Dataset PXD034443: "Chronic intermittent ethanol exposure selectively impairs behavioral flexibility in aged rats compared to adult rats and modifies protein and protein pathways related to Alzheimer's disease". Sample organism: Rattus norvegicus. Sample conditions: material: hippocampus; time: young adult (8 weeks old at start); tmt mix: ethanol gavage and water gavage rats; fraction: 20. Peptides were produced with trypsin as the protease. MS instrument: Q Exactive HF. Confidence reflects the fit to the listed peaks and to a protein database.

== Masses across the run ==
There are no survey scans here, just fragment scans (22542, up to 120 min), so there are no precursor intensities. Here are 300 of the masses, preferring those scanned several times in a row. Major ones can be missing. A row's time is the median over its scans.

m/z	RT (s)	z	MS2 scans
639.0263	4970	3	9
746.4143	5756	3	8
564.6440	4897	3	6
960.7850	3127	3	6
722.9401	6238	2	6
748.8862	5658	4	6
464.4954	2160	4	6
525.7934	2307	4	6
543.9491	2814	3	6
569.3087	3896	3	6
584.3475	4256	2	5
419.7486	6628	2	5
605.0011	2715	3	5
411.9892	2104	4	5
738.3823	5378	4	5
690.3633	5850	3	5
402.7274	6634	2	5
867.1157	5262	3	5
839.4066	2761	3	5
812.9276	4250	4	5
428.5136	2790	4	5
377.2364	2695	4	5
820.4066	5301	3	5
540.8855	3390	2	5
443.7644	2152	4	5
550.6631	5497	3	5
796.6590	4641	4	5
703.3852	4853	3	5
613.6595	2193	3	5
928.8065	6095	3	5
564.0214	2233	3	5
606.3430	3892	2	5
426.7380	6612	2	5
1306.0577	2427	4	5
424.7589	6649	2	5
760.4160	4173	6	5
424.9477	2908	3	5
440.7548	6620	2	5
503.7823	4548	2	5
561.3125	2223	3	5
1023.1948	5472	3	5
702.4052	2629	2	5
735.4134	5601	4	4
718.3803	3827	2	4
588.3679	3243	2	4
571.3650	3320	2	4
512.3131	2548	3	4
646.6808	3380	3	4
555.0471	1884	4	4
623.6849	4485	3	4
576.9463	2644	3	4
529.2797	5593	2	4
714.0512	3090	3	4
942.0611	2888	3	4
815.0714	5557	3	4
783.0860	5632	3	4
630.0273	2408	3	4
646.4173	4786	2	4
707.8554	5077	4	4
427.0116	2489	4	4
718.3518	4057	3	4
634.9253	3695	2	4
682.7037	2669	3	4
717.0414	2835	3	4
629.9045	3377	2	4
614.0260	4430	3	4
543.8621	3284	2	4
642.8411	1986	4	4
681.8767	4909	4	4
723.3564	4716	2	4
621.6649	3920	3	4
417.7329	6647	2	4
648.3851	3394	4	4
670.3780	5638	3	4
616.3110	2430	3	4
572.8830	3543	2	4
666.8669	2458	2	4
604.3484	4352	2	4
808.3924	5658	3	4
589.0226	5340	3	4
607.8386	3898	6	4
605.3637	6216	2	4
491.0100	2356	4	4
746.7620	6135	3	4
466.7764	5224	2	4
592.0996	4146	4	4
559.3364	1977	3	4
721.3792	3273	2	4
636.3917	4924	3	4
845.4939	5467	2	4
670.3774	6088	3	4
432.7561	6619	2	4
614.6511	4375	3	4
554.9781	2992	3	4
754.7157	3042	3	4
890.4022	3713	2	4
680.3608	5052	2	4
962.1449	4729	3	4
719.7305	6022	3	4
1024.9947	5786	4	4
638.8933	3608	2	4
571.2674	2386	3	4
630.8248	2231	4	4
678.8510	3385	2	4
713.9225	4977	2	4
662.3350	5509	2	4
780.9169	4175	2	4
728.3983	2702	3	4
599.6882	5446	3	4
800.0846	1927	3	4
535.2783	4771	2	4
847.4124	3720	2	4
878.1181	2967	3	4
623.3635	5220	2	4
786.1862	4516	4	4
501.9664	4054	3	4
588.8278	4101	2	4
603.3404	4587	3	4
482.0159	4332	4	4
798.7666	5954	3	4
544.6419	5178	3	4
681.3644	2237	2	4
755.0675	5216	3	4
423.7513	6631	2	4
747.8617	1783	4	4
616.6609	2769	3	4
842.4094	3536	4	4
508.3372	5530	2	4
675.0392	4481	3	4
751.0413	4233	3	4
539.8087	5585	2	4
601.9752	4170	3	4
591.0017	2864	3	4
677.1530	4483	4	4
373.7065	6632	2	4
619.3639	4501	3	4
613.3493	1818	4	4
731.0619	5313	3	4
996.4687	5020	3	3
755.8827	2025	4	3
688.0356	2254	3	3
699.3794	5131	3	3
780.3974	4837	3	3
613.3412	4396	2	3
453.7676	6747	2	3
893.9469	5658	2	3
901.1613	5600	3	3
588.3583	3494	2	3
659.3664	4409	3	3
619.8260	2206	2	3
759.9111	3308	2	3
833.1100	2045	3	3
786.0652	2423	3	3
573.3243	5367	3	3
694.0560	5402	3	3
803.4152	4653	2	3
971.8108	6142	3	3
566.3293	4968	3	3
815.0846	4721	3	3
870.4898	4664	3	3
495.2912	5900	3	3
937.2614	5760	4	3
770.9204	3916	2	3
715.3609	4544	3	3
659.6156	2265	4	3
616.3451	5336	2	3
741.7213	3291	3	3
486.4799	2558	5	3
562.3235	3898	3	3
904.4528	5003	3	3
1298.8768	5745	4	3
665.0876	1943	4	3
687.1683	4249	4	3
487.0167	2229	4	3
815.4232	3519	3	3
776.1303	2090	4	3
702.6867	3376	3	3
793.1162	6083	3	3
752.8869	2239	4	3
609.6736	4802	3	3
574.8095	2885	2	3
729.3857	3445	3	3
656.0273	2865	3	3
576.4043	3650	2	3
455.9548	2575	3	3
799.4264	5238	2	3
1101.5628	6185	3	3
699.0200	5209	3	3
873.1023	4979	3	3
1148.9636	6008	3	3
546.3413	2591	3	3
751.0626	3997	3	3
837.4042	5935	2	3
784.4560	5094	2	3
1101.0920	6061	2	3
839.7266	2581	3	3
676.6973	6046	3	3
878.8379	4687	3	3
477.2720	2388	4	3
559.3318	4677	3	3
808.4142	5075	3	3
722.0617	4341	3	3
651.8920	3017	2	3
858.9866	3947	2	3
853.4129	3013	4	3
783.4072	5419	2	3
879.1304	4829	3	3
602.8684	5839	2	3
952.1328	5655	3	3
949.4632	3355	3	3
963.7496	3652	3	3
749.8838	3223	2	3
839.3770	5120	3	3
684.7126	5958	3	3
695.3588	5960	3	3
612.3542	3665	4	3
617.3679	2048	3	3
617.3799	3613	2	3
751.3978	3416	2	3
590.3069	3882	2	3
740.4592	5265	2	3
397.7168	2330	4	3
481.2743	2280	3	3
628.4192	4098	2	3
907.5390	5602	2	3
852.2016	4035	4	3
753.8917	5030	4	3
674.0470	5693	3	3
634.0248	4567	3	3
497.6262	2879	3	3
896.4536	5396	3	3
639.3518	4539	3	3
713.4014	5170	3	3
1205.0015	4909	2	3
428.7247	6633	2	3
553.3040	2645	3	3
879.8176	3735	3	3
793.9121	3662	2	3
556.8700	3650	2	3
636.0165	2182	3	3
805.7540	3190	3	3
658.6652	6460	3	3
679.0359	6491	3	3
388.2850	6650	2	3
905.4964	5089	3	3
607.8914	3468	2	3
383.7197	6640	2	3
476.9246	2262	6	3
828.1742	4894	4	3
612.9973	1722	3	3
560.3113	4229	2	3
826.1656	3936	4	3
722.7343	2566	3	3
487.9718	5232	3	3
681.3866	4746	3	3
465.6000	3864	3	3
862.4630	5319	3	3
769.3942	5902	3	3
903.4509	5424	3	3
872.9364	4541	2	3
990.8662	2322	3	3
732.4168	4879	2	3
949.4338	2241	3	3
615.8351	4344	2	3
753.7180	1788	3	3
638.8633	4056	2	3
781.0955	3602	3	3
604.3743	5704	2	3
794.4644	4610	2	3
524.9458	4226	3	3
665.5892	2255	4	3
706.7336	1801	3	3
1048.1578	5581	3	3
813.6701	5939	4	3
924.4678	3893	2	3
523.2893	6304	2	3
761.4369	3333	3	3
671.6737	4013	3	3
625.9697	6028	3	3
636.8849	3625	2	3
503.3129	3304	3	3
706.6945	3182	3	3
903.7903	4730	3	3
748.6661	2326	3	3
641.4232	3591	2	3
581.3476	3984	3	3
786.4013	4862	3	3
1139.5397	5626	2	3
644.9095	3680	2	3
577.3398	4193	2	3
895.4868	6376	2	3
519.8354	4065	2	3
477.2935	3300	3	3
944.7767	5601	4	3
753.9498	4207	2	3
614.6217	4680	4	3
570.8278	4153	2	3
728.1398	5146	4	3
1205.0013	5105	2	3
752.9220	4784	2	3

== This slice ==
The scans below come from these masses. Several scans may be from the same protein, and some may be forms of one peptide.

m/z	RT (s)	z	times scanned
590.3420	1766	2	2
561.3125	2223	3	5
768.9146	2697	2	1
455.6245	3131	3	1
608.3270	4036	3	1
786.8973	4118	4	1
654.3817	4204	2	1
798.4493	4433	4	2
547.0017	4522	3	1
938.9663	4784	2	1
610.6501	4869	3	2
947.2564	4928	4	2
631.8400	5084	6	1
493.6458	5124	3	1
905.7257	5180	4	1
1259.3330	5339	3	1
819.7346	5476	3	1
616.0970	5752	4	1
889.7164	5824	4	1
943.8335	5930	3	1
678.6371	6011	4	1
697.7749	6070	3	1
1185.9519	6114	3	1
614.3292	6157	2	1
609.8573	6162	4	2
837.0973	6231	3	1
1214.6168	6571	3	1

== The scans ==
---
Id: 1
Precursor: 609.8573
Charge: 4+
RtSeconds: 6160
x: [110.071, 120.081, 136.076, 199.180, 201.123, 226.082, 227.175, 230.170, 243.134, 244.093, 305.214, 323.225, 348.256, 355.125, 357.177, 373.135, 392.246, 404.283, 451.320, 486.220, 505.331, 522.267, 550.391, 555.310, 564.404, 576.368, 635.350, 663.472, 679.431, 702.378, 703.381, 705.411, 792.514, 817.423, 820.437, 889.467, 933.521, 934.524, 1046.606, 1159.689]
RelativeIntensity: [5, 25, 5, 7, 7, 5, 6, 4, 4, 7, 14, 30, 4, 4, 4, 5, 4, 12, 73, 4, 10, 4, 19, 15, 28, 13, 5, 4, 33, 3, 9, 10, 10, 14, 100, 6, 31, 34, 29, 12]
Peak labels:
* 451.320 = y_1 +K(tmtpro)
* 564.404 = y_2 +I
* 679.431 = y_3 +D
* 792.514 = y_4 +L
* 404.283 = b_1 +(tmtpro)-V
* 505.331 = b_2 +T
* 576.368 = b_3 +A
* 705.411 = b_4 +E
* 820.437 = b_5 +D
* 933.521 = b_6 +L
* 1046.606 = b_7 +I
* 1159.689 = b_8 +L
* 199.180 = internal LI-CO
* 226.082 = internal EN-H2O
* 227.175 = internal LI
* 243.134 = internal IE
* 244.093 = internal EN
* 355.125 = internal ENE-H2O
* 357.177 = internal IEN
* 373.135 = internal ENE
* 486.220 = internal IENE
* 305.214 = cleaved tag
* 934.524 = b_6 iso1
Possible peptides:
1) (tmtpro)-VTAEDLILIENELDIK(tmtpro) | firm, 99%
Protein: Large ribosomal subunit protein bL21m (Mrpl21, A0A8I5ZYV7)

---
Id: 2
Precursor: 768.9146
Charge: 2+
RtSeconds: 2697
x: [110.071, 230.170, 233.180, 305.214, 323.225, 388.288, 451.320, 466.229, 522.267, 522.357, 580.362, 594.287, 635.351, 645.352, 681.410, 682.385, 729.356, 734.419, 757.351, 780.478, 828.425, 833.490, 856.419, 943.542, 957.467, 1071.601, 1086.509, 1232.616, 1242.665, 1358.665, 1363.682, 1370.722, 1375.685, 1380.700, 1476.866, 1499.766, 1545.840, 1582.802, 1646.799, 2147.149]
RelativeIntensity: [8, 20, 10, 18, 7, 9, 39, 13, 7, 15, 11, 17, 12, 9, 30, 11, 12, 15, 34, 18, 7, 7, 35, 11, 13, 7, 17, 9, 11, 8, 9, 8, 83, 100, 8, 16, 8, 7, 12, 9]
Peak labels:
* 451.320 = y_1 +K(tmtpro)
* 580.362 = y_2 +E
* 681.410 = y_3 +T
* 780.478 = y_4 +V
* 943.542 = y_5 +Y
* 594.287 = b_2 +(tmtpro)-C(cam)Q(deam)
* 757.351 = b_3 +Y
* 856.419 = b_4 +V
* 957.467 = b_5 +T
* 1086.509 = b_6 +E
* 729.356 = a_3
* 828.425 = a_4
* 305.214 = cleaved tag
Possible peptides:
1) (tmtpro)-C(cam)Q(deam)YVTEK(tmtpro) | firm, 99%
Protein: Fructose-bisphosphate aldolase A (Aldoa, P05065)

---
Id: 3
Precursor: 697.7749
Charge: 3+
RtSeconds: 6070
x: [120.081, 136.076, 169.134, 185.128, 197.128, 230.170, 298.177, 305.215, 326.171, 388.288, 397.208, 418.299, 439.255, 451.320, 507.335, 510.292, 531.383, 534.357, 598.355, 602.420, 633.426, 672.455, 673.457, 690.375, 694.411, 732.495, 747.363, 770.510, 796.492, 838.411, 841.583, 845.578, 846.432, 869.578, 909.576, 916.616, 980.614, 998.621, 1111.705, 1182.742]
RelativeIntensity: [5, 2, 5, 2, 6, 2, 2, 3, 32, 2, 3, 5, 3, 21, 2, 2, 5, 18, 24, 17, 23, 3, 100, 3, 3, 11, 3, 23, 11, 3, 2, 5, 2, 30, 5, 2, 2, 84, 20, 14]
Peak labels:
* 451.320 = y_1 +K(tmtpro)
* 598.355 = y_2 +M(ox)
* 796.492 = y_4 +VV
* 909.576 = y_5 +L
* 980.614 = y_6 +A
* 418.299 = b_1 +(tmtpro)-I
* 531.383 = b_2 +L
* 602.420 = b_3 +A
* 673.457 = b_4 +A
* 770.510 = b_5 +P
* 869.578 = b_6 +V
* 998.621 = b_7 +E
* 1111.705 = b_8 +L
* 1182.742 = b_9 +A
* 534.357 = y_2-CH4SO
* 633.426 = y_3-CH4SO
* 732.495 = y_4-CH4SO
* 845.578 = y_5-CH4SO
* 916.616 = y_6-CH4SO
* 841.583 = a_6
* 169.134 = internal PV-CO
* 185.128 = internal LA
* 197.128 = internal PV
* 326.171 = internal PVE
* 397.208 = internal APVE
* 439.255 = internal PVEL
* 510.292 = internal PVELA
* 305.215 = cleaved tag
Possible peptides:
1) (tmtpro)-ILAAPVELALVVM(ox)K(tmtpro) | firm, 99%
Protein: UDP-glucose:glycoprotein glucosyltransferase 1 (Uggt1, Q9JLA3)

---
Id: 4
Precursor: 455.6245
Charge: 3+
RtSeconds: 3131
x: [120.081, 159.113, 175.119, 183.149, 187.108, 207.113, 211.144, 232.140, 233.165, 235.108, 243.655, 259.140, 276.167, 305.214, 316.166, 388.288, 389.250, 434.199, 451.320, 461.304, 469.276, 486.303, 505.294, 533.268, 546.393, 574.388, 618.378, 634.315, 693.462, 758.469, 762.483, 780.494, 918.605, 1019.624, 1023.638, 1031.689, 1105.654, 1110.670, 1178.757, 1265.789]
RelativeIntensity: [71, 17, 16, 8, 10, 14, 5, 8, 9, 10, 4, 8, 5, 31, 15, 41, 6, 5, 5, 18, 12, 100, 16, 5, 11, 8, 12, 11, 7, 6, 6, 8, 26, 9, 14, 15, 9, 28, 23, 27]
Peak labels:
* 175.119 = y_1 +R
* 276.167 = y_2 +T
* 389.250 = y_3 +L
* 486.303 = y_4 +P
* 243.655 = y_4²⁺
* 918.605 = y_5 +K(tmtpro)
* 1031.689 = y_6 +L
* 1178.757 = y_7 +F
* 1265.789 = y_8 +S
* 187.108 = b_2 +VS
* 259.140 = y_2-NH3
* 469.276 = y_4-NH3
* 316.166 = b_3-H2O
* 159.113 = a_2
* 183.149 = internal PL-CO
* 207.113 = internal SF-CO
* 211.144 = internal PL
* 235.108 = internal SF
* 546.393 = internal LK(tmtpro)
* 693.462 = internal FLK(tmtpro)
* 780.494 = internal SFLK(tmtpro)
* 120.081 = F immonium
* 305.214 = cleaved tag
Possible peptides:
1) VSFLK(tmtpro)PLTR | firm, 99%
Protein: Extracellular leucine-rich repeat and fibronectin type III domain containing 2 (Elfn2, D3ZH36)

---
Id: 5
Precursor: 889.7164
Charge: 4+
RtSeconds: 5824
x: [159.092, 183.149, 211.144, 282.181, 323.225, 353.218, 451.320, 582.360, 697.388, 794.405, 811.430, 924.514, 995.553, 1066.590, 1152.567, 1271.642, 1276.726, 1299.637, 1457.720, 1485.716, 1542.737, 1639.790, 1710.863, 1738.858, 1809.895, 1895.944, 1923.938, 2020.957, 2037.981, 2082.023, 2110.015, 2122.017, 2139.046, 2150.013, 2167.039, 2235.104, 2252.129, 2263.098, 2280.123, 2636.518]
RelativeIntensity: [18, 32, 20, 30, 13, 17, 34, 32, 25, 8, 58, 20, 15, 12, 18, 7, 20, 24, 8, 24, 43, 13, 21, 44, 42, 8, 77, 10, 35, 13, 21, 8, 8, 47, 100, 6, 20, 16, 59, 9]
Peak labels:
* 451.320 = y_1 +K(tmtpro)
* 582.360 = y_2 +M
* 697.388 = y_3 +D
* 811.430 = y_4 +N
* 924.514 = y_5 +I
* 995.553 = y_6 +A
* 1066.590 = y_7 +A
* 1276.726 = y_9 +PI
* 1152.567 = b_7
* 1299.637 = b_8 +F
* 1485.716 = b_9 +W
* 1542.737 = b_10 +G
* 1639.790 = b_11 +P
* 1738.858 = b_12 +V
* 1809.895 = b_13 +A
* 1923.938 = b_14 +N
* 2110.015 = b_15 +W
* 2167.039 = b_16 +G
* 2280.123 = b_17 +L
* 794.405 = y_4-NH3
* 2150.013 = b_16-NH3
* 2263.098 = b_17-NH3
* 1271.642 = a_8
* 1457.720 = a_9
* 1710.863 = a_12
* 1895.944 = a_14
* 2082.023 = a_15
* 2139.046 = a_16
* 2252.129 = a_17
* 183.149 = internal LP-CO
* 211.144 = internal LP
* 282.181 = internal PIA
* 353.218 = internal PIAA
* 159.092 = W immonium
Possible peptides:
1) (tmtpro)-DYLMSTHFWGPVANWGLPIAAINDMK(tmtpro) | firm, 99%
Protein: Mitochondrial pyruvate carrier 1 (Mpc1, P63031)

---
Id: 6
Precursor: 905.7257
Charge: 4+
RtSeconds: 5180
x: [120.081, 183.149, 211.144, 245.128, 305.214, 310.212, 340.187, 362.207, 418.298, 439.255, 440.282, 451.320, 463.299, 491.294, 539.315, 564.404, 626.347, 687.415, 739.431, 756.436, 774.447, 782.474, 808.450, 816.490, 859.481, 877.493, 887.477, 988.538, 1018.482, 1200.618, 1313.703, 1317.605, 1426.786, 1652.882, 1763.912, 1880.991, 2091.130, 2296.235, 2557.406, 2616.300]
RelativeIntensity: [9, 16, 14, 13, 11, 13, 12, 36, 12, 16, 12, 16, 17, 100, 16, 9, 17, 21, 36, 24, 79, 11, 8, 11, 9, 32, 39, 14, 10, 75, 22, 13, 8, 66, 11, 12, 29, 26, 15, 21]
Peak labels:
* 451.320 = y_1 +K(tmtpro)
* 564.404 = y_2 +L
* 816.490 = y_4 +HD
* 988.538 = y_6 +GD
* 1200.618 = y_8 +PD
* 1313.703 = y_9 +L
* 1426.786 = y_10 +I
* 1652.882 = y_12 +PE
* 1880.991 = y_14 +VE
* 2091.130 = y_16 +PI
* 539.315 = b_2 +(tmtpro)-YA
* 626.347 = b_3 +S
* 739.431 = b_4 +I
* 1018.482 = b_6 +C(triox)Q
* 1317.605 = b_9 +QNG
* 1763.912 = y_13-H2O
* 440.282 = a_1
* 183.149 = internal PI-CO
* 211.144 = internal PI
* 310.212 = internal IVP
* 340.187 = internal PEI
* 439.255 = internal PIVE
* 305.214 = cleaved tag
Possible peptides:
1) (tmtpro)-YASIC(triox)QQNGIVPIVEPEILPDGDHDLK(tmtpro) | good, 85%
Protein: Fructose-bisphosphate aldolase A (Aldoa, P05065) (or a close relative)

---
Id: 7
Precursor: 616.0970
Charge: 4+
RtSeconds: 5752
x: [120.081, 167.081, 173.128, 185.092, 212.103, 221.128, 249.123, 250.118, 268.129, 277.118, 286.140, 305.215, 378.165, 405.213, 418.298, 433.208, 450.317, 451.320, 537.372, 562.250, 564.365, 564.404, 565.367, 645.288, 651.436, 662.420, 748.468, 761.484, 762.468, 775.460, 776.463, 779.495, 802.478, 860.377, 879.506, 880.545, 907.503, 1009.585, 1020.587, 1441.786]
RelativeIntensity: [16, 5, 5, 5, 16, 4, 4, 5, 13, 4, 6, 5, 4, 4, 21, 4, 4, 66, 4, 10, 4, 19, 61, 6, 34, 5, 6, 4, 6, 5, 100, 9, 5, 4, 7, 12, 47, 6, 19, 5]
Peak labels:
* 451.320 = y_1 +K(tmtpro)
* 564.404 = y_2 +I
* 651.436 = y_3 +S
* 779.495 = y_4 +Q
* 880.545 = y_5 +T
* 1009.585 = y_6 +E
* 1441.786 = y_10
* 418.298 = b_1 +(tmtpro)-L
* 565.367 = b_2 +F
* 662.420 = b_3 +P
* 776.463 = b_4 +N
* 907.503 = b_5 +M
* 1020.587 = b_6 +L
* 761.484 = y_4-H2O
* 762.468 = y_4-NH3
* 537.372 = a_2
* 748.468 = a_4
* 879.506 = a_5
* 167.081 = internal PS-H2O
* 185.092 = internal PS
* 212.103 = internal PN
* 221.128 = internal TF-CO
* 249.123 = internal TF
* 268.129 = internal PST-H2O
* 277.118 = internal FE
* 286.140 = internal PST
* 378.165 = internal TFE
* 433.208 = internal PSTF
* 562.250 = internal PSTFE
* 120.081 = F immonium
* 305.215 = cleaved tag
Possible peptides:
1) (tmtpro)-LFPNMLPSTFETQSIK(tmtpro) | firm, 99%
Protein: Mitochondrial proton/calcium exchanger protein (Letm1, Q5XIN6)

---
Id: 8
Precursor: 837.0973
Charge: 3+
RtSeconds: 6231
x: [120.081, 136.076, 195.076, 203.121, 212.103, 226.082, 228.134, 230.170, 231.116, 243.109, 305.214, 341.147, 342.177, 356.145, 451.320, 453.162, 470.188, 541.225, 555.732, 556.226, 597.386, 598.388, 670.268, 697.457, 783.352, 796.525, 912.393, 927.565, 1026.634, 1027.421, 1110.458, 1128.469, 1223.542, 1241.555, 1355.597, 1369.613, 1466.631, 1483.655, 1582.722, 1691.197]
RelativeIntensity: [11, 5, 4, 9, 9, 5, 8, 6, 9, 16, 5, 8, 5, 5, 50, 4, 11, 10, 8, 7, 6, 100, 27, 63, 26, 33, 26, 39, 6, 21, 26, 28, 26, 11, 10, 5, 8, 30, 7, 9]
Peak labels:
* 451.320 = y_1 +K(tmtpro)
* 598.388 = y_2 +F
* 697.457 = y_3 +V
* 796.525 = y_4 +V
* 927.565 = y_5 +M
* 1026.634 = y_6 +V
* 212.103 = b_2 +NP
* 341.147 = b_3 +E
* 470.188 = b_4 +E
* 541.225 = b_5 +A
* 670.268 = b_6 +E
* 783.352 = b_7 +L
* 912.393 = b_8 +E
* 1027.421 = b_9 +D
* 1128.469 = b_10 +T
* 1241.555 = b_11 +L
* 1355.597 = b_12 +N
* 1483.655 = b_13 +Q
* 1582.722 = b_14 +V
* 195.076 = b_2-NH3
* 453.162 = b_4-NH3
* 1110.458 = b_10-H2O
* 1223.542 = b_11-H2O
* 1466.631 = b_13-NH3
* 203.121 = internal VM-CO
* 228.134 = internal LN
* 231.116 = internal VM
* 243.109 = internal NQ
* 342.177 = internal NQV
* 356.145 = internal PEE
* 556.226 = internal PEEAE
* 120.081 = F immonium
* 305.214 = cleaved tag
Possible peptides:
1) NPEEAELEDTLNQVMVVFK(tmtpro) | firm, 98%
Protein: Cullin-1 (Cul1, B1WBY1)

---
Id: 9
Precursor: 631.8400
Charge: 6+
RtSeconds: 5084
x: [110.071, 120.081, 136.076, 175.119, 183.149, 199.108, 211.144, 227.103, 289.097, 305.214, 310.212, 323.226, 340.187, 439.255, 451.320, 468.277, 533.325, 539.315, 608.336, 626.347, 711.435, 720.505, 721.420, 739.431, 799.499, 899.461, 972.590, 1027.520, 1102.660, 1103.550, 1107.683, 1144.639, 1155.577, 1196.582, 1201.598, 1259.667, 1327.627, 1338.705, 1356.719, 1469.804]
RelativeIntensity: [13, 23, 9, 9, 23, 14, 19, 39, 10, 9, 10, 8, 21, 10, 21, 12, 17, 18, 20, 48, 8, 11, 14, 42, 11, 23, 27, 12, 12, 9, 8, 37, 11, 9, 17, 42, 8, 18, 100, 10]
Relative to scan 6, the neutral mass is about 166.12 Da heavier. Recurring here: that scan's b_2, b_3 and b_4.
Peak labels:
* 175.119 = y_1 +R
* 720.505 = y_3 +LK(tmtpro)
* 972.590 = y_5 +HD
* 1144.639 = y_7 +GD
* 1259.667 = y_8 +D
* 1356.719 = y_9 +P
* 1469.804 = y_10 +L
* 468.277 = b_1 +(tmtpro)-Y
* 539.315 = b_2 +A
* 626.347 = b_3 +S
* 739.431 = b_4 +I
* 899.461 = b_5 +C(cam)
* 1027.520 = b_6 +Q
* 1155.577 = b_7 +Q
* 1327.627 = b_9 +N(deam)G
* 1338.705 = y_9-H2O
* 608.336 = b_3-H2O
* 721.420 = b_4-H2O
* 711.435 = a_4
* 183.149 = internal PI-CO
* 199.108 = internal EP-CO
* 211.144 = internal PI
* 227.103 = internal EP
* 289.097 = internal C(cam)Q
* 310.212 = internal IVP
* 340.187 = internal PEI
* 439.255 = internal PIVE
* 110.071 = H immonium
* 136.076 = Y immonium
* 305.214 = cleaved tag
Possible peptides:
1) (tmtpro)-YASIC(cam)QQN(deam)GIVPIVEPEILPDGDHDLK(tmtpro)R | good, 90%
Protein: Fructose-bisphosphate aldolase A (Aldoa, P05065) (or a close relative)

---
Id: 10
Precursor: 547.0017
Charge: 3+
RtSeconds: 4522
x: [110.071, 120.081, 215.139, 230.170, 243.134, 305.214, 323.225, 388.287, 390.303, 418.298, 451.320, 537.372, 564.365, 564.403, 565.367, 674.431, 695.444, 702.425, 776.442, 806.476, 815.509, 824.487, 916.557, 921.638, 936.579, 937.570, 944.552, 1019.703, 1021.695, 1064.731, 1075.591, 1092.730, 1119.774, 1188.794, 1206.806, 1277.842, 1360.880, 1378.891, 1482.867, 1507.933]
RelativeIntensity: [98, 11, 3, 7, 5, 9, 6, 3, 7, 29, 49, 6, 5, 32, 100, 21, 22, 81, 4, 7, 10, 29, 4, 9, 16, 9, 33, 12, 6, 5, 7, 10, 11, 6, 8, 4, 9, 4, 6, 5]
Peak labels:
* 451.320 = y_1 +K(tmtpro)
* 564.403 = y_2 +L
* 695.444 = y_3 +M
* 824.487 = y_4 +E
* 937.570 = y_5 +I
* 418.298 = b_1 +(tmtpro)-I
* 565.367 = b_2 +F
* 702.425 = b_3 +H
* 815.509 = b_4 +I
* 944.552 = b_5 +E
* 1075.591 = b_6 +M
* 806.476 = y_4-H2O
* 390.303 = a_1
* 537.372 = a_2
* 674.431 = a_3
* 916.557 = a_5
* 215.139 = internal IE-CO
* 243.134 = internal IE
* 110.071 = H immonium
* 120.081 = F immonium
* 305.214 = cleaved tag
Possible peptides:
1) (tmtpro)-IFHIEMLK(tmtpro) | firm, 99%
Protein: AH receptor-interacting protein (Aip, Q5FWY5)

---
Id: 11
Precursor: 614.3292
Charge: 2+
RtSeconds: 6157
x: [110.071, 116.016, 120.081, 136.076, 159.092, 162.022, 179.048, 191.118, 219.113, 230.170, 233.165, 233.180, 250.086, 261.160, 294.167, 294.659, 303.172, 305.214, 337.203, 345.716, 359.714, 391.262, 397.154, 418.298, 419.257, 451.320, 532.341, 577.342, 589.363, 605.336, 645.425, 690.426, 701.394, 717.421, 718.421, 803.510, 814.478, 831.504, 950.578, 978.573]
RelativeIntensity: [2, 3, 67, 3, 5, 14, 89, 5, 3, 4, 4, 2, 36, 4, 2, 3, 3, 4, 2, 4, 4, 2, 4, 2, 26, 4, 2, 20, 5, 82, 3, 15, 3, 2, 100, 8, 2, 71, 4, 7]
Peak labels:
* 179.048 = y_1 +C(cam)
* 250.086 = y_2 +A
* 397.154 = y_3 +F
* 419.257 = b_1 +(tmtpro)-N
* 605.336 = b_2 +W
* 718.421 = b_3 +L
* 831.504 = b_4 +L
* 978.573 = b_5 +F
* 701.394 = b_3-NH3
* 814.478 = b_4-NH3
* 391.262 = a_1
* 577.342 = a_2
* 690.426 = a_3
* 803.510 = a_4
* 950.578 = a_5
* 191.118 = internal FA-CO
* 219.113 = internal FA
* 233.165 = internal LF-CO
* 261.160 = internal LF
* 120.081 = F immonium
* 159.092 = W immonium
* 305.214 = cleaved tag
Possible peptides:
1) (tmtpro)-NWLLFAC(cam) | firm, 99%
Protein: Mitochondrial pyruvate carrier 1 (Mpc1, P63031)

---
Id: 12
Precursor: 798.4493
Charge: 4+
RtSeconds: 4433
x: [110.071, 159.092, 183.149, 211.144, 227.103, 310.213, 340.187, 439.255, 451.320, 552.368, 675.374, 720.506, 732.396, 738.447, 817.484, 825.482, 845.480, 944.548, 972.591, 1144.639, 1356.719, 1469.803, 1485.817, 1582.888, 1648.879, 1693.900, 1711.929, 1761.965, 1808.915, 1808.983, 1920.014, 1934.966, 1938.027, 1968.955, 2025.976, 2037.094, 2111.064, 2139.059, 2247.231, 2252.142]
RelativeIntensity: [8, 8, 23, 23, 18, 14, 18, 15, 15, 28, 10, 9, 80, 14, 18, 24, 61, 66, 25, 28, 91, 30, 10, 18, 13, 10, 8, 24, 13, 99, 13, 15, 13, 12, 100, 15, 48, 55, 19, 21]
Against scan 9, this peptide measures about 595.23 Da lighter. The peaks in common include that scan's y_3, y_5, y_7, y_9 and y_10. Shifted by that mass: that scan's b_9 to 732.396 (b_4 here).
Peak labels:
* 720.506 = y_3 +LK(tmtpro)R
* 972.591 = y_5 +HD
* 1144.639 = y_7 +GD
* 1356.719 = y_9 +PD
* 1469.803 = y_10 +L
* 1582.888 = y_11 +I
* 1711.929 = y_12 +E
* 1808.983 = y_13 +P
* 1938.027 = y_14 +E
* 2037.094 = y_15 +V
* 2247.231 = y_17 +PI
* 675.374 = b_3 +(tmtpro)-QQN
* 732.396 = b_4 +G
* 845.480 = b_5 +I
* 944.548 = b_6 +V
* 1920.014 = y_14-H2O
* 817.484 = a_5
* 183.149 = internal PI-CO
* 211.144 = internal PI
* 227.103 = internal EP
* 310.213 = internal IVP
* 340.187 = internal PEI
* 439.255 = internal PIVE
* 110.071 = H immonium
Possible peptides:
1) (tmtpro)-QQNGIVPIVEPEILPDGDHDLK(tmtpro)R | firm, 99%
Protein: Fructose-bisphosphate aldolase A (Aldoa, P05065) (or a close relative)

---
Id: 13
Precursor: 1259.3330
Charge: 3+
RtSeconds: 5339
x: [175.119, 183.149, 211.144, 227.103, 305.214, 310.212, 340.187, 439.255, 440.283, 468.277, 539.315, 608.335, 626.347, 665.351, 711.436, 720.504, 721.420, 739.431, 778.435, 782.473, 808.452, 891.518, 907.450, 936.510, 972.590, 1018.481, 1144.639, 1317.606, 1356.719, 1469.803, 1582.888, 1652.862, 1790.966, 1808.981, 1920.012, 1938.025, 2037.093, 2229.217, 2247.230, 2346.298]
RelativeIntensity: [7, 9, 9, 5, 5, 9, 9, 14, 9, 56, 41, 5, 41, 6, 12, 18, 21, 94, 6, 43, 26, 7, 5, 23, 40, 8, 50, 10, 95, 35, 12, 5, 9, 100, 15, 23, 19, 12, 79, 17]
Relative to scan 6, this peptide measures about 156.10 Da heavier. Recurring here: that scan's b_2, b_3, b_4, b_6 and b_9. Moved by the same mass: that scan's y_2 to 720.504 (y_3 here), y_4 to 972.590 (y_5 here), y_6 to 1144.639 (y_7 here), y_8 to 1356.719 (y_9 here), y_9 to 1469.803 (y_10 here).
Peak labels:
* 175.119 = y_1 +R
* 720.504 = y_3 +LK(tmtpro)
* 972.590 = y_5 +HD
* 1144.639 = y_7 +GD
* 1356.719 = y_9 +PD
* 1469.803 = y_10 +L
* 1582.888 = y_11 +I
* 1808.981 = y_13 +PE
* 1938.025 = y_14 +E
* 2037.093 = y_15 +V
* 2247.230 = y_17 +PI
* 2346.298 = y_18 +V
* 468.277 = b_1 +(tmtpro)-Y
* 539.315 = b_2 +A
* 626.347 = b_3 +S
* 739.431 = b_4 +I
* 1018.481 = b_6 +C(triox)Q
* 1317.606 = b_9 +QNG
* 1790.966 = y_13-H2O
* 1920.012 = y_14-H2O
* 2229.217 = y_17-H2O
* 608.335 = b_3-H2O
* 721.420 = b_4-H2O
* 440.283 = a_1
* 711.436 = a_4
* 183.149 = internal PI-CO
* 211.144 = internal PI
* 227.103 = internal EP
* 310.212 = internal IVP
* 340.187 = internal PEI
* 439.255 = internal PIVE
* 665.351 = internal PIVEPE
* 305.214 = cleaved tag
Possible peptides:
1) (tmtpro)-YASIC(triox)QQNGIVPIVEPEILPDGDHDLK(tmtpro)R | good, 85%
Protein: Fructose-bisphosphate aldolase A (Aldoa, P05065) (or a close relative)

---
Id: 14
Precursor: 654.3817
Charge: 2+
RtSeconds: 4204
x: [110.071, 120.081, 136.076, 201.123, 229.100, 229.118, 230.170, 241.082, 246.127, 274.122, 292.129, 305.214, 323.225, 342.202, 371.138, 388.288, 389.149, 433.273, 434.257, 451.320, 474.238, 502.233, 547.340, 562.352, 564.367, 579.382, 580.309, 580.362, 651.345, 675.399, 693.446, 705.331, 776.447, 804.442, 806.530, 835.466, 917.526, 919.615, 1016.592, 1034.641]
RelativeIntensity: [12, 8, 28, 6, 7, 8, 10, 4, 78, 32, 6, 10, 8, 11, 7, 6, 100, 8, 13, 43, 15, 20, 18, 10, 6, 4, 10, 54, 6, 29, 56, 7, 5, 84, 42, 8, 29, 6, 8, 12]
Peak labels:
* 451.320 = y_1 +K(tmtpro)
* 580.362 = y_2 +E
* 693.446 = y_3 +I
* 806.530 = y_4 +L
* 919.615 = y_5 +I
* 1034.641 = y_6 +D
* 274.122 = b_2 +C(cam)I
* 389.149 = b_3 +D
* 502.233 = b_4 +I
* 562.352 = y_2-H2O
* 371.138 = b_3-H2O
* 246.127 = a_2
* 474.238 = a_4
* 201.123 = internal ID-CO
* 229.118 = internal ID
* 342.202 = internal IDI
* 305.214 = cleaved tag
Possible peptides:
1) C(cam)IDILIEK(tmtpro) | firm, 99%
Protein: Cullin-1 (Cul1, B1WBY1)

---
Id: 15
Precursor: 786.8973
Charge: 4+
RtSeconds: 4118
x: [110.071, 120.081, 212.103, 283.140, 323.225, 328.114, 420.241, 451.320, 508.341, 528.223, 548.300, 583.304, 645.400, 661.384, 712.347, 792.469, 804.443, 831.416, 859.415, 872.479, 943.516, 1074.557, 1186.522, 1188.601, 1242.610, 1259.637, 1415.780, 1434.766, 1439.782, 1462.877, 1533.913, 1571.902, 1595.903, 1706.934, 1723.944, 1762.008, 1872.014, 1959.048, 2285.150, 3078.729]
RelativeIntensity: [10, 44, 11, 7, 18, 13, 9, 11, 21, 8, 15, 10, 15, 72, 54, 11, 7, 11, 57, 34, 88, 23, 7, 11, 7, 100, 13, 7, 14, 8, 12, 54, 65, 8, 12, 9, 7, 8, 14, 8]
Peak labels: nothing assigned
Possible peptides: unassigned

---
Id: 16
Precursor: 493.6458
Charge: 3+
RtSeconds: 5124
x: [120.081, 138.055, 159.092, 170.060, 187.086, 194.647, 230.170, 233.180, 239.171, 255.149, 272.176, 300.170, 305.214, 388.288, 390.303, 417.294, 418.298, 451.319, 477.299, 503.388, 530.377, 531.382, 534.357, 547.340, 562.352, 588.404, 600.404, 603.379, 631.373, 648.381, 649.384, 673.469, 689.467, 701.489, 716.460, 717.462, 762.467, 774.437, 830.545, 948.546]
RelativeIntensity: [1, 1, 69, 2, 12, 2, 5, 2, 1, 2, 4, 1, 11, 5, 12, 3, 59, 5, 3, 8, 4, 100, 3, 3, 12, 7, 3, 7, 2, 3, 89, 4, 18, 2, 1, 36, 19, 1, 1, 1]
Peak labels:
* 451.319 = y_1 +K(tmtpro)
* 534.357 = y_2 +T(-h2o)
* 649.384 = y_3 +D
* 762.467 = y_4 +I
* 948.546 = y_5 +W
* 418.298 = b_1 +(tmtpro)-L
* 531.382 = b_2 +L
* 717.462 = b_3 +W
* 830.545 = b_4 +I
* 631.373 = y_3-H2O
* 390.303 = a_1
* 503.388 = a_2
* 689.467 = a_3
* 272.176 = internal LW-CO
* 300.170 = internal LW
* 159.092 = W immonium
* 305.214 = cleaved tag
Possible peptides:
1) (tmtpro)-LLWIDT(-h2o)K(tmtpro) | fair, 65%
2) (tmtpro)-LLWID(-h2o)TK(tmtpro) | speculative, 20%
Positional isomers that this scan does not fully resolve.
Protein: Mitochondrial proton/calcium exchanger protein (Letm1, Q5XIN6) (or a close relative)

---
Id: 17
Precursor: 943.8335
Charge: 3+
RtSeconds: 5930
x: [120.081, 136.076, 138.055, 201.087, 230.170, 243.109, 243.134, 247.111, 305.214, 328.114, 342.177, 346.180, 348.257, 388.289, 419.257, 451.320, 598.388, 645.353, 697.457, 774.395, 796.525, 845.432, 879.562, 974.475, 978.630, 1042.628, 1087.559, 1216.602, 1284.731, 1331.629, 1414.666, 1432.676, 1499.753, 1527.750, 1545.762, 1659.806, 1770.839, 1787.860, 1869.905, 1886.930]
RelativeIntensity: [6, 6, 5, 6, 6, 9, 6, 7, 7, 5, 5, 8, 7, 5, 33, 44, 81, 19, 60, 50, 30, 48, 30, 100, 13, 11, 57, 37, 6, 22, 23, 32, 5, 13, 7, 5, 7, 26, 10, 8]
Compared with scan 8, this peptide measures about 320.21 Da heavier. Shared peaks include that scan's y_1, y_2, y_3 and y_4.
Peak labels:
* 451.320 = y_1 +K(tmtpro)
* 598.388 = y_2 +F
* 697.457 = y_3 +V
* 796.525 = y_4 +V
* 1042.628 = y_6 +VM(ox)
* 1284.731 = y_8 +NQ
* 419.257 = b_1 +(tmtpro)-N
* 645.353 = b_3 +PE
* 774.395 = b_4 +E
* 845.432 = b_5 +A
* 974.475 = b_6 +E
* 1087.559 = b_7 +L
* 1216.602 = b_8 +E
* 1331.629 = b_9 +D
* 1432.676 = b_10 +T
* 1545.762 = b_11 +L
* 1659.806 = b_12 +N
* 1787.860 = b_13 +Q
* 1886.930 = b_14 +V
* 879.562 = y_5-CH4SO
* 978.630 = y_6-CH4SO
* 1414.666 = b_10-H2O
* 1527.750 = b_11-H2O
* 1770.839 = b_13-NH3
* 1869.905 = b_14-NH3
* 201.087 = internal EA
* 243.109 = internal NQ
* 243.134 = internal EL
* 247.111 = internal VM(ox)
* 342.177 = internal NQV
* 346.180 = internal VM(ox)V
* 120.081 = F immonium
* 305.214 = cleaved tag
Possible peptides:
1) (tmtpro)-NPEEAELEDTLNQVM(ox)VVFK(tmtpro) | firm, 99%
Protein: Cullin-1 (Cul1, B1WBY1)

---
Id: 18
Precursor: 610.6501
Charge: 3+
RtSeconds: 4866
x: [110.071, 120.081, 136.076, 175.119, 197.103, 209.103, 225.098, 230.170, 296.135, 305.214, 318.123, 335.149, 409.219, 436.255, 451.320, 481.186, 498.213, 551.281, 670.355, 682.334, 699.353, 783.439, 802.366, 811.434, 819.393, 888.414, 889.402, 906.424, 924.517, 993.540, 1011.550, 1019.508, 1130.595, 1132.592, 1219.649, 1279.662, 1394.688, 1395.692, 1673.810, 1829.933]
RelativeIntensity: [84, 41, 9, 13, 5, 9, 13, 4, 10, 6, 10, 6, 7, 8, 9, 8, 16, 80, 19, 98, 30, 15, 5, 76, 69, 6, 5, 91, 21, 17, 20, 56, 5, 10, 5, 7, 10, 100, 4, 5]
Peak labels:
* 175.119 = y_1 +R
* 335.149 = y_2 +C(cam)
* 498.213 = y_3 +Y
* 682.334 = y_5 +AL
* 819.393 = y_6 +H
* 906.424 = y_7 +S
* 1019.508 = y_8 +L
* 1132.592 = y_9 +I
* 1279.662 = y_10 +F
* 1394.688 = y_11 +D
* 436.255 = b_1 +(tmtpro)-M
* 551.281 = b_2 +D
* 811.434 = b_4 +FI
* 924.517 = b_5 +L
* 1011.550 = b_6 +S
* 1219.649 = b_8 +HA
* 318.123 = y_2-NH3
* 481.186 = y_3-NH3
* 802.366 = y_6-NH3
* 888.414 = y_7-H2O
* 889.402 = y_7-NH3
* 993.540 = b_6-H2O
* 1130.595 = b_7-H2O
* 670.355 = a_3
* 783.439 = a_4
* 1829.933 = p
* 197.103 = internal SH-CO
* 209.103 = internal HA
* 225.098 = internal SH
* 296.135 = internal SHA
* 409.219 = internal LSHA
* 110.071 = H immonium
* 120.081 = F immonium
* 136.076 = Y immonium
* 305.214 = cleaved tag
Possible peptides:
1) (tmtpro)-MDFILSHALYC(cam)R | firm, 99%
Protein: UDP-glucose:glycoprotein glucosyltransferase 1 (Uggt1, Q9JLA3)

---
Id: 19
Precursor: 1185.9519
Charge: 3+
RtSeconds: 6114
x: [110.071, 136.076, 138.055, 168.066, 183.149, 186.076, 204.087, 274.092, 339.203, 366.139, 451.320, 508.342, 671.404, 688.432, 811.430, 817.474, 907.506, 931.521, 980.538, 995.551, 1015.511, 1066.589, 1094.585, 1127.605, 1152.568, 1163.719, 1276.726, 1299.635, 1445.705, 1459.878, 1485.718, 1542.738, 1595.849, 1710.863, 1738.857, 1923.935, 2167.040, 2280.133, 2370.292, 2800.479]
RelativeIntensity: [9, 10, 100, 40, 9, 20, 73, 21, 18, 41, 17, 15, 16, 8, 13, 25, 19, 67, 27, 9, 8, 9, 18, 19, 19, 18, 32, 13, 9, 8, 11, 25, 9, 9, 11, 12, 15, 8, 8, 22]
The same neutral mass as scan 5, at another charge, but 5 min later. Recurring here: scan 5's b_14, b_16, b_17, y_1, y_4, y_6, y_7 and y_9.
Peak labels:
* 451.320 = y_1 +K(tmtpro)
* 811.430 = y_4 +NDM
* 995.551 = y_6 +AI
* 1066.589 = y_7 +A
* 1276.726 = y_9 +PI
* 1015.511 = b_6
* 1152.568 = b_7 +H
* 1299.635 = b_8 +F
* 1485.718 = b_9 +W
* 1542.738 = b_10 +G
* 1738.857 = b_12 +PV
* 1923.935 = b_14 +AN
* 2167.040 = b_16 +WG
* 2280.133 = b_17 +L
* 1710.863 = a_12
* 110.071 = H immonium
* 136.076 = Y immonium
Possible peptides:
1) (tmtpro)-DYLMSTHFWGPVANWGLPIAAINDMK(tmtpro) | firm, 99%
Protein: Mitochondrial pyruvate carrier 1 (Mpc1, P63031)

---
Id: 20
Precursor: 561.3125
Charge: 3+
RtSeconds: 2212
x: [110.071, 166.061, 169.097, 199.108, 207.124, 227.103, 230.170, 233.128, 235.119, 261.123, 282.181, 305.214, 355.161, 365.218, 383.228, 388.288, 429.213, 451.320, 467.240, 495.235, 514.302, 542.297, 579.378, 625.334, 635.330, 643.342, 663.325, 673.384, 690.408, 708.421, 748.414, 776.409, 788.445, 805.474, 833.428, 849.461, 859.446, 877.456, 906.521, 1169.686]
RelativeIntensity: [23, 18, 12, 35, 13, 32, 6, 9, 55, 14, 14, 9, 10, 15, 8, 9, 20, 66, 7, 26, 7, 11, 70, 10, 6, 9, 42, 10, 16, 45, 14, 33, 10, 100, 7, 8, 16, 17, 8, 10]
Peak labels:
* 451.320 = y_1 +K(tmtpro)
* 579.378 = y_2 +Q
* 708.421 = y_3 +E
* 805.474 = y_4 +P
* 906.521 = y_5 +T
* 235.119 = b_2 +PH
* 495.235 = b_4 +PY
* 663.325 = b_6 +PA
* 776.409 = b_7 +L
* 877.456 = b_8 +T
* 690.408 = y_3-H2O
* 788.445 = y_4-NH3
* 1169.686 = y_8-H2O
* 859.446 = b_8-H2O
* 207.124 = a_2
* 467.240 = a_4
* 635.330 = a_6
* 748.414 = a_7
* 849.461 = a_8
* 169.097 = internal PA
* 199.108 = internal TP
* 227.103 = internal PE
* 233.128 = internal PY-CO
* 261.123 = internal PY
* 282.181 = internal PAL
* 355.161 = internal PEQ
* 383.228 = internal PALT
* 429.213 = internal PYPA
* 542.297 = internal PYPAL
* 643.342 = internal PYPALT
* 110.071 = H immonium
* 305.214 = cleaved tag
Possible peptides:
1) PHPYPALTPEQK(tmtpro) | firm, 99%
Protein: Fructose-bisphosphate aldolase A (Aldoa, P05065)

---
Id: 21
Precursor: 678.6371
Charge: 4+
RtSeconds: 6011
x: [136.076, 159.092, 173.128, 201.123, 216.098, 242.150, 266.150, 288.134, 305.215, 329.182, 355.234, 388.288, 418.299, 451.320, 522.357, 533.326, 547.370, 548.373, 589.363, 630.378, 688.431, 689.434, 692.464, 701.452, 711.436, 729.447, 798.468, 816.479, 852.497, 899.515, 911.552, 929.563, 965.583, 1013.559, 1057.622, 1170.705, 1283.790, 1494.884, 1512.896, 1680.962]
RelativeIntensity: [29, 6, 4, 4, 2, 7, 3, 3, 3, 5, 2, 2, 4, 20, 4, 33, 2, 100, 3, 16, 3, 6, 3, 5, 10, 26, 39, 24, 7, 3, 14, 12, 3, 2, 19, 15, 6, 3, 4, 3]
Peak labels:
* 451.320 = y_1 +K(tmtpro)
* 548.373 = y_2 +P
* 711.436 = y_3 +Y
* 798.468 = y_4 +S
* 899.515 = y_5 +T
* 1013.559 = y_6 +N
* 418.299 = b_1 +(tmtpro)-L
* 533.326 = b_2 +D
* 630.378 = b_3 +P
* 729.447 = b_4 +V
* 816.479 = b_5 +S
* 929.563 = b_6 +L
* 1057.622 = b_7 +Q
* 1170.705 = b_8 +I
* 1283.790 = b_9 +L
* 1512.896 = b_11 +QT
* 911.552 = b_6-H2O
* 1494.884 = b_11-H2O
* 1680.962 = b_12-H2O
* 701.452 = a_4
* 173.128 = internal SL-CO
* 201.123 = internal SL
* 216.098 = internal NT
* 242.150 = internal LQ
* 288.134 = internal TW
* 329.182 = internal SLQ
* 355.234 = internal LQI
* 136.076 = Y immonium
* 159.092 = W immonium
* 305.215 = cleaved tag
Possible peptides:
1) (tmtpro)-LDPVSLQILQTWNTSYPK(tmtpro) | firm, 99%
Protein: Noelin (Olfm1, Q62609)

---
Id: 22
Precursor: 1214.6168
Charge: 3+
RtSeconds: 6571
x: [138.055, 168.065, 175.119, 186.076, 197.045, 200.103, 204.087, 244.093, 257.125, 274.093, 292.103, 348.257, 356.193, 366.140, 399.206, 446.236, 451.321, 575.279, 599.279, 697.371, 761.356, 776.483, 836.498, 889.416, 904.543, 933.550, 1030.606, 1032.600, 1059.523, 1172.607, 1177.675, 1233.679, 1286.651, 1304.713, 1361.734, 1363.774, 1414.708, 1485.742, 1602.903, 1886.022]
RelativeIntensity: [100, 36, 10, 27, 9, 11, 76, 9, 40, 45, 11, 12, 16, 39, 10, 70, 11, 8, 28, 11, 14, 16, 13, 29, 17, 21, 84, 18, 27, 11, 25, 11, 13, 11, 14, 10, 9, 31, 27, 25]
Peak labels: nothing assigned
Possible peptides: no peptide assigned

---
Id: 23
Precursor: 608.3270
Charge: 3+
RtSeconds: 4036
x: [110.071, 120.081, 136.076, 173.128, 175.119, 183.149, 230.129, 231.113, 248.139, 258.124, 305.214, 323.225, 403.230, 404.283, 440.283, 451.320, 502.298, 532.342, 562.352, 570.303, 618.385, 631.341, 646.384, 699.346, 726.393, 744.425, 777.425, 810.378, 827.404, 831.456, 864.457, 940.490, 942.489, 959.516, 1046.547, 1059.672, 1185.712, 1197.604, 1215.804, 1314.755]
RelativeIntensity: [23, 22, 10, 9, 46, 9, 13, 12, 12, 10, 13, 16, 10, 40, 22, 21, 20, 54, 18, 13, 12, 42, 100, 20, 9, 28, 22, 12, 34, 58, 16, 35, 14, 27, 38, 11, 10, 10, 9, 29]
Peak labels:
* 175.119 = y_1 +R
* 403.230 = y_3 +LD
* 502.298 = y_4 +V
* 631.341 = y_5 +E
* 744.425 = y_6 +I
* 831.456 = y_7 +S
* 959.516 = y_8 +Q
* 1046.547 = y_9 +S
* 404.283 = b_1 +(tmtpro)-V
* 532.342 = b_2 +Q
* 646.384 = b_3 +N
* 777.425 = b_4 +M
* 864.457 = b_5 +S
* 942.489 = y_8-NH3
* 618.385 = a_3
* 305.214 = cleaved tag
Possible peptides:
1) (tmtpro)-VQNMSQSIEVLDR | firm, 99%
Protein: Noelin (Olfm1, Q62609)

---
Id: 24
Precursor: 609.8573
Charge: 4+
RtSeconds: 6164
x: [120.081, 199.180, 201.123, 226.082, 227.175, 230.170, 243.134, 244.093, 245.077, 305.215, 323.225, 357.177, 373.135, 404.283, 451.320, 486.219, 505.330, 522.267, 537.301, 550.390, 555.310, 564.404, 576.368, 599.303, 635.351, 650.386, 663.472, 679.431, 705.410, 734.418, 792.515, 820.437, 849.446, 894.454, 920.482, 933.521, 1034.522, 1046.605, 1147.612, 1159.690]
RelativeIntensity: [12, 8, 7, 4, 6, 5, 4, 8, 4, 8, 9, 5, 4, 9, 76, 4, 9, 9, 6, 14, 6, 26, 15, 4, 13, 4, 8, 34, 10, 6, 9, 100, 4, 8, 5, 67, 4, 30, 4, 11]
Same precursor as scan 1 and at about the same time. Shared peaks include that scan's b_5, b_6, b_7, b_8, y_1, y_2, y_3 and y_4.
Peak labels:
* 451.320 = y_1 +K(tmtpro)
* 564.404 = y_2 +I
* 679.431 = y_3 +D
* 792.515 = y_4 +L
* 404.283 = b_1 +(tmtpro)-V
* 505.330 = b_2 +T
* 576.368 = b_3 +A
* 705.410 = b_4 +E
* 820.437 = b_5 +D
* 933.521 = b_6 +L
* 1046.605 = b_7 +I
* 1159.690 = b_8 +L
* 1147.612 = y_7-NH3
* 199.180 = internal LI-CO
* 226.082 = internal EN-H2O
* 227.175 = internal LI
* 243.134 = internal IE
* 244.093 = internal EN
* 245.077 = internal ED
* 357.177 = internal IEN
* 373.135 = internal ENE
* 486.219 = internal IENE
* 305.215 = cleaved tag
Possible peptides:
1) (tmtpro)-VTAEDLILIENELDIK(tmtpro) | firm, 99%
Protein: Large ribosomal subunit protein bL21m (Mrpl21, A0A8I5ZYV7)
Likely also present: (tmtpro)-GC(cam)IVDANLSVLNLVIVK(tmtpro)/4 at m/z 609.62, with b_2 522.267, y_2 550.390, b_3 635.351, y_3 663.472, b_4 734.418, b_5 849.446, b_6 920.482, b_7 1034.522

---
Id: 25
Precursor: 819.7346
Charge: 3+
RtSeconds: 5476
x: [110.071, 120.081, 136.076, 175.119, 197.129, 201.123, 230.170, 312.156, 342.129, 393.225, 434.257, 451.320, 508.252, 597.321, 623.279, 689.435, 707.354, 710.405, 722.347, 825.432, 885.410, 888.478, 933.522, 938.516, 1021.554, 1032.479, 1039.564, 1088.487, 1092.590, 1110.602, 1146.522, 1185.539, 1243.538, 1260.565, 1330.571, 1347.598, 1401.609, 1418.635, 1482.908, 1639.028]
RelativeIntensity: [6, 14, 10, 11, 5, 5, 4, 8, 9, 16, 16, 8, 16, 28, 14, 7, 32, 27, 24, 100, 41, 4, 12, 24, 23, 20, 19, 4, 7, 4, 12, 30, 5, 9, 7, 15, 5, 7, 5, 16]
Peak labels:
* 175.119 = y_1 +R
* 393.225 = y_3 +FA
* 508.252 = y_4 +D
* 623.279 = y_5 +D
* 722.347 = y_6 +V
* 885.410 = y_7 +Y
* 1032.479 = y_8 +F
* 1146.522 = y_9 +N
* 1260.565 = y_10 +N
* 1347.598 = y_11 +S
* 1418.635 = y_12 +A
* 434.257 = b_1 +(tmtpro)-E
* 597.321 = b_2 +Y
* 710.405 = b_3 +L
* 825.432 = b_4 +D
* 938.516 = b_5 +L
* 1039.564 = b_6 +T
* 1110.602 = b_7 +A
* 1243.538 = y_10-NH3
* 1330.571 = y_11-NH3
* 1401.609 = y_12-NH3
* 1021.554 = b_6-H2O
* 1092.590 = b_7-H2O
* 120.081 = F immonium
* 136.076 = Y immonium
Possible peptides:
1) (tmtpro)-EYLDLTASNNFYVDDFAR | firm, 99%
Protein: UDP-glucose:glycoprotein glucosyltransferase 1 (Uggt1, Q9JLA3)

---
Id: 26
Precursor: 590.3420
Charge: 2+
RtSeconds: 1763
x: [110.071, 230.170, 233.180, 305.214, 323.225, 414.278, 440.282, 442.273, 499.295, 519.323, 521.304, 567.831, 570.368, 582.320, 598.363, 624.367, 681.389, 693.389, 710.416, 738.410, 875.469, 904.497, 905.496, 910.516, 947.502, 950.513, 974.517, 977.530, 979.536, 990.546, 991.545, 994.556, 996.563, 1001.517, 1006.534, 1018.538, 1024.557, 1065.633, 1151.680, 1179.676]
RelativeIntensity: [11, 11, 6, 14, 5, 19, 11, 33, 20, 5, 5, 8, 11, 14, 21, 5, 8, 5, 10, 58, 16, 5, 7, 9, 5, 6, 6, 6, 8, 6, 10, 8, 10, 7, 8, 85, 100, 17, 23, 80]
Peak labels: nothing assigned
Possible peptides: no peptide assigned

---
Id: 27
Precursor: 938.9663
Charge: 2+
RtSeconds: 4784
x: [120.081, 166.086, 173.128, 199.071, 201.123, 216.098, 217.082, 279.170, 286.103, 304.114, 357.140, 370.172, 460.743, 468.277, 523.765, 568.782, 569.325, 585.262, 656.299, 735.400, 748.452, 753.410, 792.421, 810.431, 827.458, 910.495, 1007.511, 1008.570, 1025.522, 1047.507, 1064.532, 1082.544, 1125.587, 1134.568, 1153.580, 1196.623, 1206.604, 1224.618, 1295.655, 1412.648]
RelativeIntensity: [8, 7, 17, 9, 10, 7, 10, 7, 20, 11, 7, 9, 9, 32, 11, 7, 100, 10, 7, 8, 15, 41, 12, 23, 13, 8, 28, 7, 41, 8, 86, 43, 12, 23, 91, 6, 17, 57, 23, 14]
Peak labels:
* 166.086 = y_1 +F
* 279.170 = y_2 +L
* 468.277 = b_1 +(tmtpro)-Y
* 569.325 = b_2 +T
* 753.410 = b_4 +PS
* 810.431 = b_5 +G
* 1025.522 = b_7 +QS
* 1082.544 = b_8 +G
* 1153.580 = b_9 +A
* 1224.618 = b_10 +A
* 1295.655 = b_11 +A
* 735.400 = b_4-H2O
* 792.421 = b_5-H2O
* 1007.511 = b_7-H2O
* 1064.532 = b_8-H2O
* 1206.604 = b_10-H2O
* 1125.587 = a_9
* 1196.623 = a_10
* 173.128 = internal SL-CO
* 199.071 = internal SE-H2O
* 201.123 = internal SL
* 216.098 = internal QS
* 217.082 = internal SE
* 286.103 = internal SES-H2O
* 304.114 = internal SES
* 370.172 = internal PSGQ
* 120.081 = F immonium
Possible peptides:
1) (tmtpro)-YTPSGQSGAAASESLF | firm, 99%
Protein: Fructose-bisphosphate aldolase A (Aldoa, P05065)

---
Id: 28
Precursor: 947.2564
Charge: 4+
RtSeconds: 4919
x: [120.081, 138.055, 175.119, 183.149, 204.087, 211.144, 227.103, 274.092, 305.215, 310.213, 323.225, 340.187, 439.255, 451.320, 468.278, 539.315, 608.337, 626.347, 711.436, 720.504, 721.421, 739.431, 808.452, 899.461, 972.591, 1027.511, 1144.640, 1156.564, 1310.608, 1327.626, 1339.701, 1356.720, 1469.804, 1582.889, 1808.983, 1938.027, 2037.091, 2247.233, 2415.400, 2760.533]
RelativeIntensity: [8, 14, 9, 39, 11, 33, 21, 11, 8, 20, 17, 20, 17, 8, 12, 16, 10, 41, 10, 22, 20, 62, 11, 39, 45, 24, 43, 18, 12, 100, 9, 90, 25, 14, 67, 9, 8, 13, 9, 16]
The same neutral mass as scan 9, in a different charge state, but 3 min earlier. The peaks in common include that scan's b_6, b_9, y_1, y_3, y_5, y_7, y_9 and y_10.
Peak labels:
* 175.119 = y_1 +R
* 720.504 = y_3 +LK(tmtpro)
* 972.591 = y_5 +HD
* 1144.640 = y_7 +GD
* 1356.720 = y_9 +PD
* 1469.804 = y_10 +L
* 1582.889 = y_11 +I
* 1808.983 = y_13 +PE
* 1938.027 = y_14 +E
* 2037.091 = y_15 +V
* 2247.233 = y_17 +PI
* 468.278 = b_1 +(tmtpro)-Y
* 539.315 = b_2 +A
* 626.347 = b_3 +S
* 739.431 = b_4 +I
* 899.461 = b_5 +C(cam)
* 1027.511 = b_6 +Q
* 1327.626 = b_9 +QN(deam)G
* 1339.701 = y_9-NH3
* 608.337 = b_3-H2O
* 721.421 = b_4-H2O
* 1310.608 = b_9-NH3
* 711.436 = a_4
* 183.149 = internal PI-CO
* 211.144 = internal PI
* 227.103 = internal EP
* 310.213 = internal IVP
* 340.187 = internal PEI
* 439.255 = internal PIVE
* 305.215 = cleaved tag
Possible peptides:
1) (tmtpro)-YASIC(cam)QQN(deam)GIVPIVEPEILPDGDHDLK(tmtpro)R | tentative, 60%
2) (tmtpro)-YASIC(cam)QQ(deam)NGIVPIVEPEILPDGDHDLK(tmtpro)R | speculative, 35%
Positional isomers that this scan does not fully resolve.
Protein: Fructose-bisphosphate aldolase A (Aldoa, P05065) (or a close relative)

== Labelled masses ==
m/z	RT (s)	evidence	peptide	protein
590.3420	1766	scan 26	unassigned	-
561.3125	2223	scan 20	PHPYPALTPEQK(tmtpro)	Aldoa
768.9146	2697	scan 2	(tmtpro)-C(cam)Q(deam)YVTEK(tmtpro)	Aldoa
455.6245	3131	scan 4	VSFLK(tmtpro)PLTR	Elfn2
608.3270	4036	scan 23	(tmtpro)-VQNMSQSIEVLDR	Olfm1
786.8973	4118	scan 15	unassigned	-
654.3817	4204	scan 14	C(cam)IDILIEK(tmtpro)	Cul1
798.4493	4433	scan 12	(tmtpro)-QQNGIVPIVEPEILPDGDHDLK(tmtpro)R	Aldoa (or a close relative)
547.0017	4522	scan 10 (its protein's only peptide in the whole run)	(tmtpro)-IFHIEMLK(tmtpro)	Aip (rests on one peptide)
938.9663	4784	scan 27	(tmtpro)-YTPSGQSGAAASESLF	Aldoa
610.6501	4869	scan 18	(tmtpro)-MDFILSHALYC(cam)R	Uggt1
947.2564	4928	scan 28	(tmtpro)-YASIC(cam)QQN(deam)GIVPIVEPEILPDGDHDLK(tmtpro)R (site uncertain)	Aldoa (or a close relative)
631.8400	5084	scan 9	(tmtpro)-YASIC(cam)QQN(deam)GIVPIVEPEILPDGDHDLK(tmtpro)R	Aldoa (or a close relative)
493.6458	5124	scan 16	(tmtpro)-LLWIDT(-h2o)K(tmtpro) (site uncertain)	Letm1 (or a close relative)
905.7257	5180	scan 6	(tmtpro)-YASIC(triox)QQNGIVPIVEPEILPDGDHDLK(tmtpro)	Aldoa (or a close relative)
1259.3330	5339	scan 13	(tmtpro)-YASIC(triox)QQNGIVPIVEPEILPDGDHDLK(tmtpro)R	Aldoa (or a close relative)
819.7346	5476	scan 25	(tmtpro)-EYLDLTASNNFYVDDFAR	Uggt1
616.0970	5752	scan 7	(tmtpro)-LFPNMLPSTFETQSIK(tmtpro)	Letm1
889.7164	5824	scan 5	(tmtpro)-DYLMSTHFWGPVANWGLPIAAINDMK(tmtpro)	Mpc1
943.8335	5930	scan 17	(tmtpro)-NPEEAELEDTLNQVM(ox)VVFK(tmtpro)	Cul1
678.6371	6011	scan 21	(tmtpro)-LDPVSLQILQTWNTSYPK(tmtpro)	Olfm1
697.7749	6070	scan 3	(tmtpro)-ILAAPVELALVVM(ox)K(tmtpro)	Uggt1
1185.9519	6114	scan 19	(tmtpro)-DYLMSTHFWGPVANWGLPIAAINDMK(tmtpro)	Mpc1
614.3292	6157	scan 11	(tmtpro)-NWLLFAC(cam)	Mpc1
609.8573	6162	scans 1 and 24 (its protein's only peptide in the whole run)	(tmtpro)-VTAEDLILIENELDIK(tmtpro)	Mrpl21 (rests on one peptide)
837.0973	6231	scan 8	NPEEAELEDTLNQVMVVFK(tmtpro)	Cul1
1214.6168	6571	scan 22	unassigned	-

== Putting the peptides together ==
- Scans 2, 6, 9, 12, 13, 20, 27 and 28: 6 peptides of Fructose-bisphosphate aldolase A (Aldoa, P05065). These scans cover residues 2-13, 174-208 and 343-358 of its 364 residues. 3 of the peptides could also come from a close relative.
- Scans 3, 18 and 25: 3 peptides of UDP-glucose:glycoprotein glucosyltransferase 1 (Uggt1, Q9JLA3). These scans cover residues 334-347, 705-722 and 870-881 of its 1551 residues.
- Scans 5, 11 and 19: 2 peptides of Mitochondrial pyruvate carrier 1 (Mpc1, P63031). These scans cover residues 20-45 and 77-83 of its 109 residues.
- Scans 7 and 16: 2 peptides of Mitochondrial proton/calcium exchanger protein (Letm1, Q5XIN6). These scans cover residues 169-175 and 230-245 of its 739 residues. 1 of the peptides could also come from a close relative.
- Scans 8, 14 and 17: 2 peptides of Cullin-1 (Cul1, B1WBY1). These scans cover residues 436-454 and 752-759 of its 776 residues.
- Scans 21 and 23: 2 peptides of Noelin (Olfm1, Q62609). These scans cover residues 101-113 and 382-399 of its 485 residues.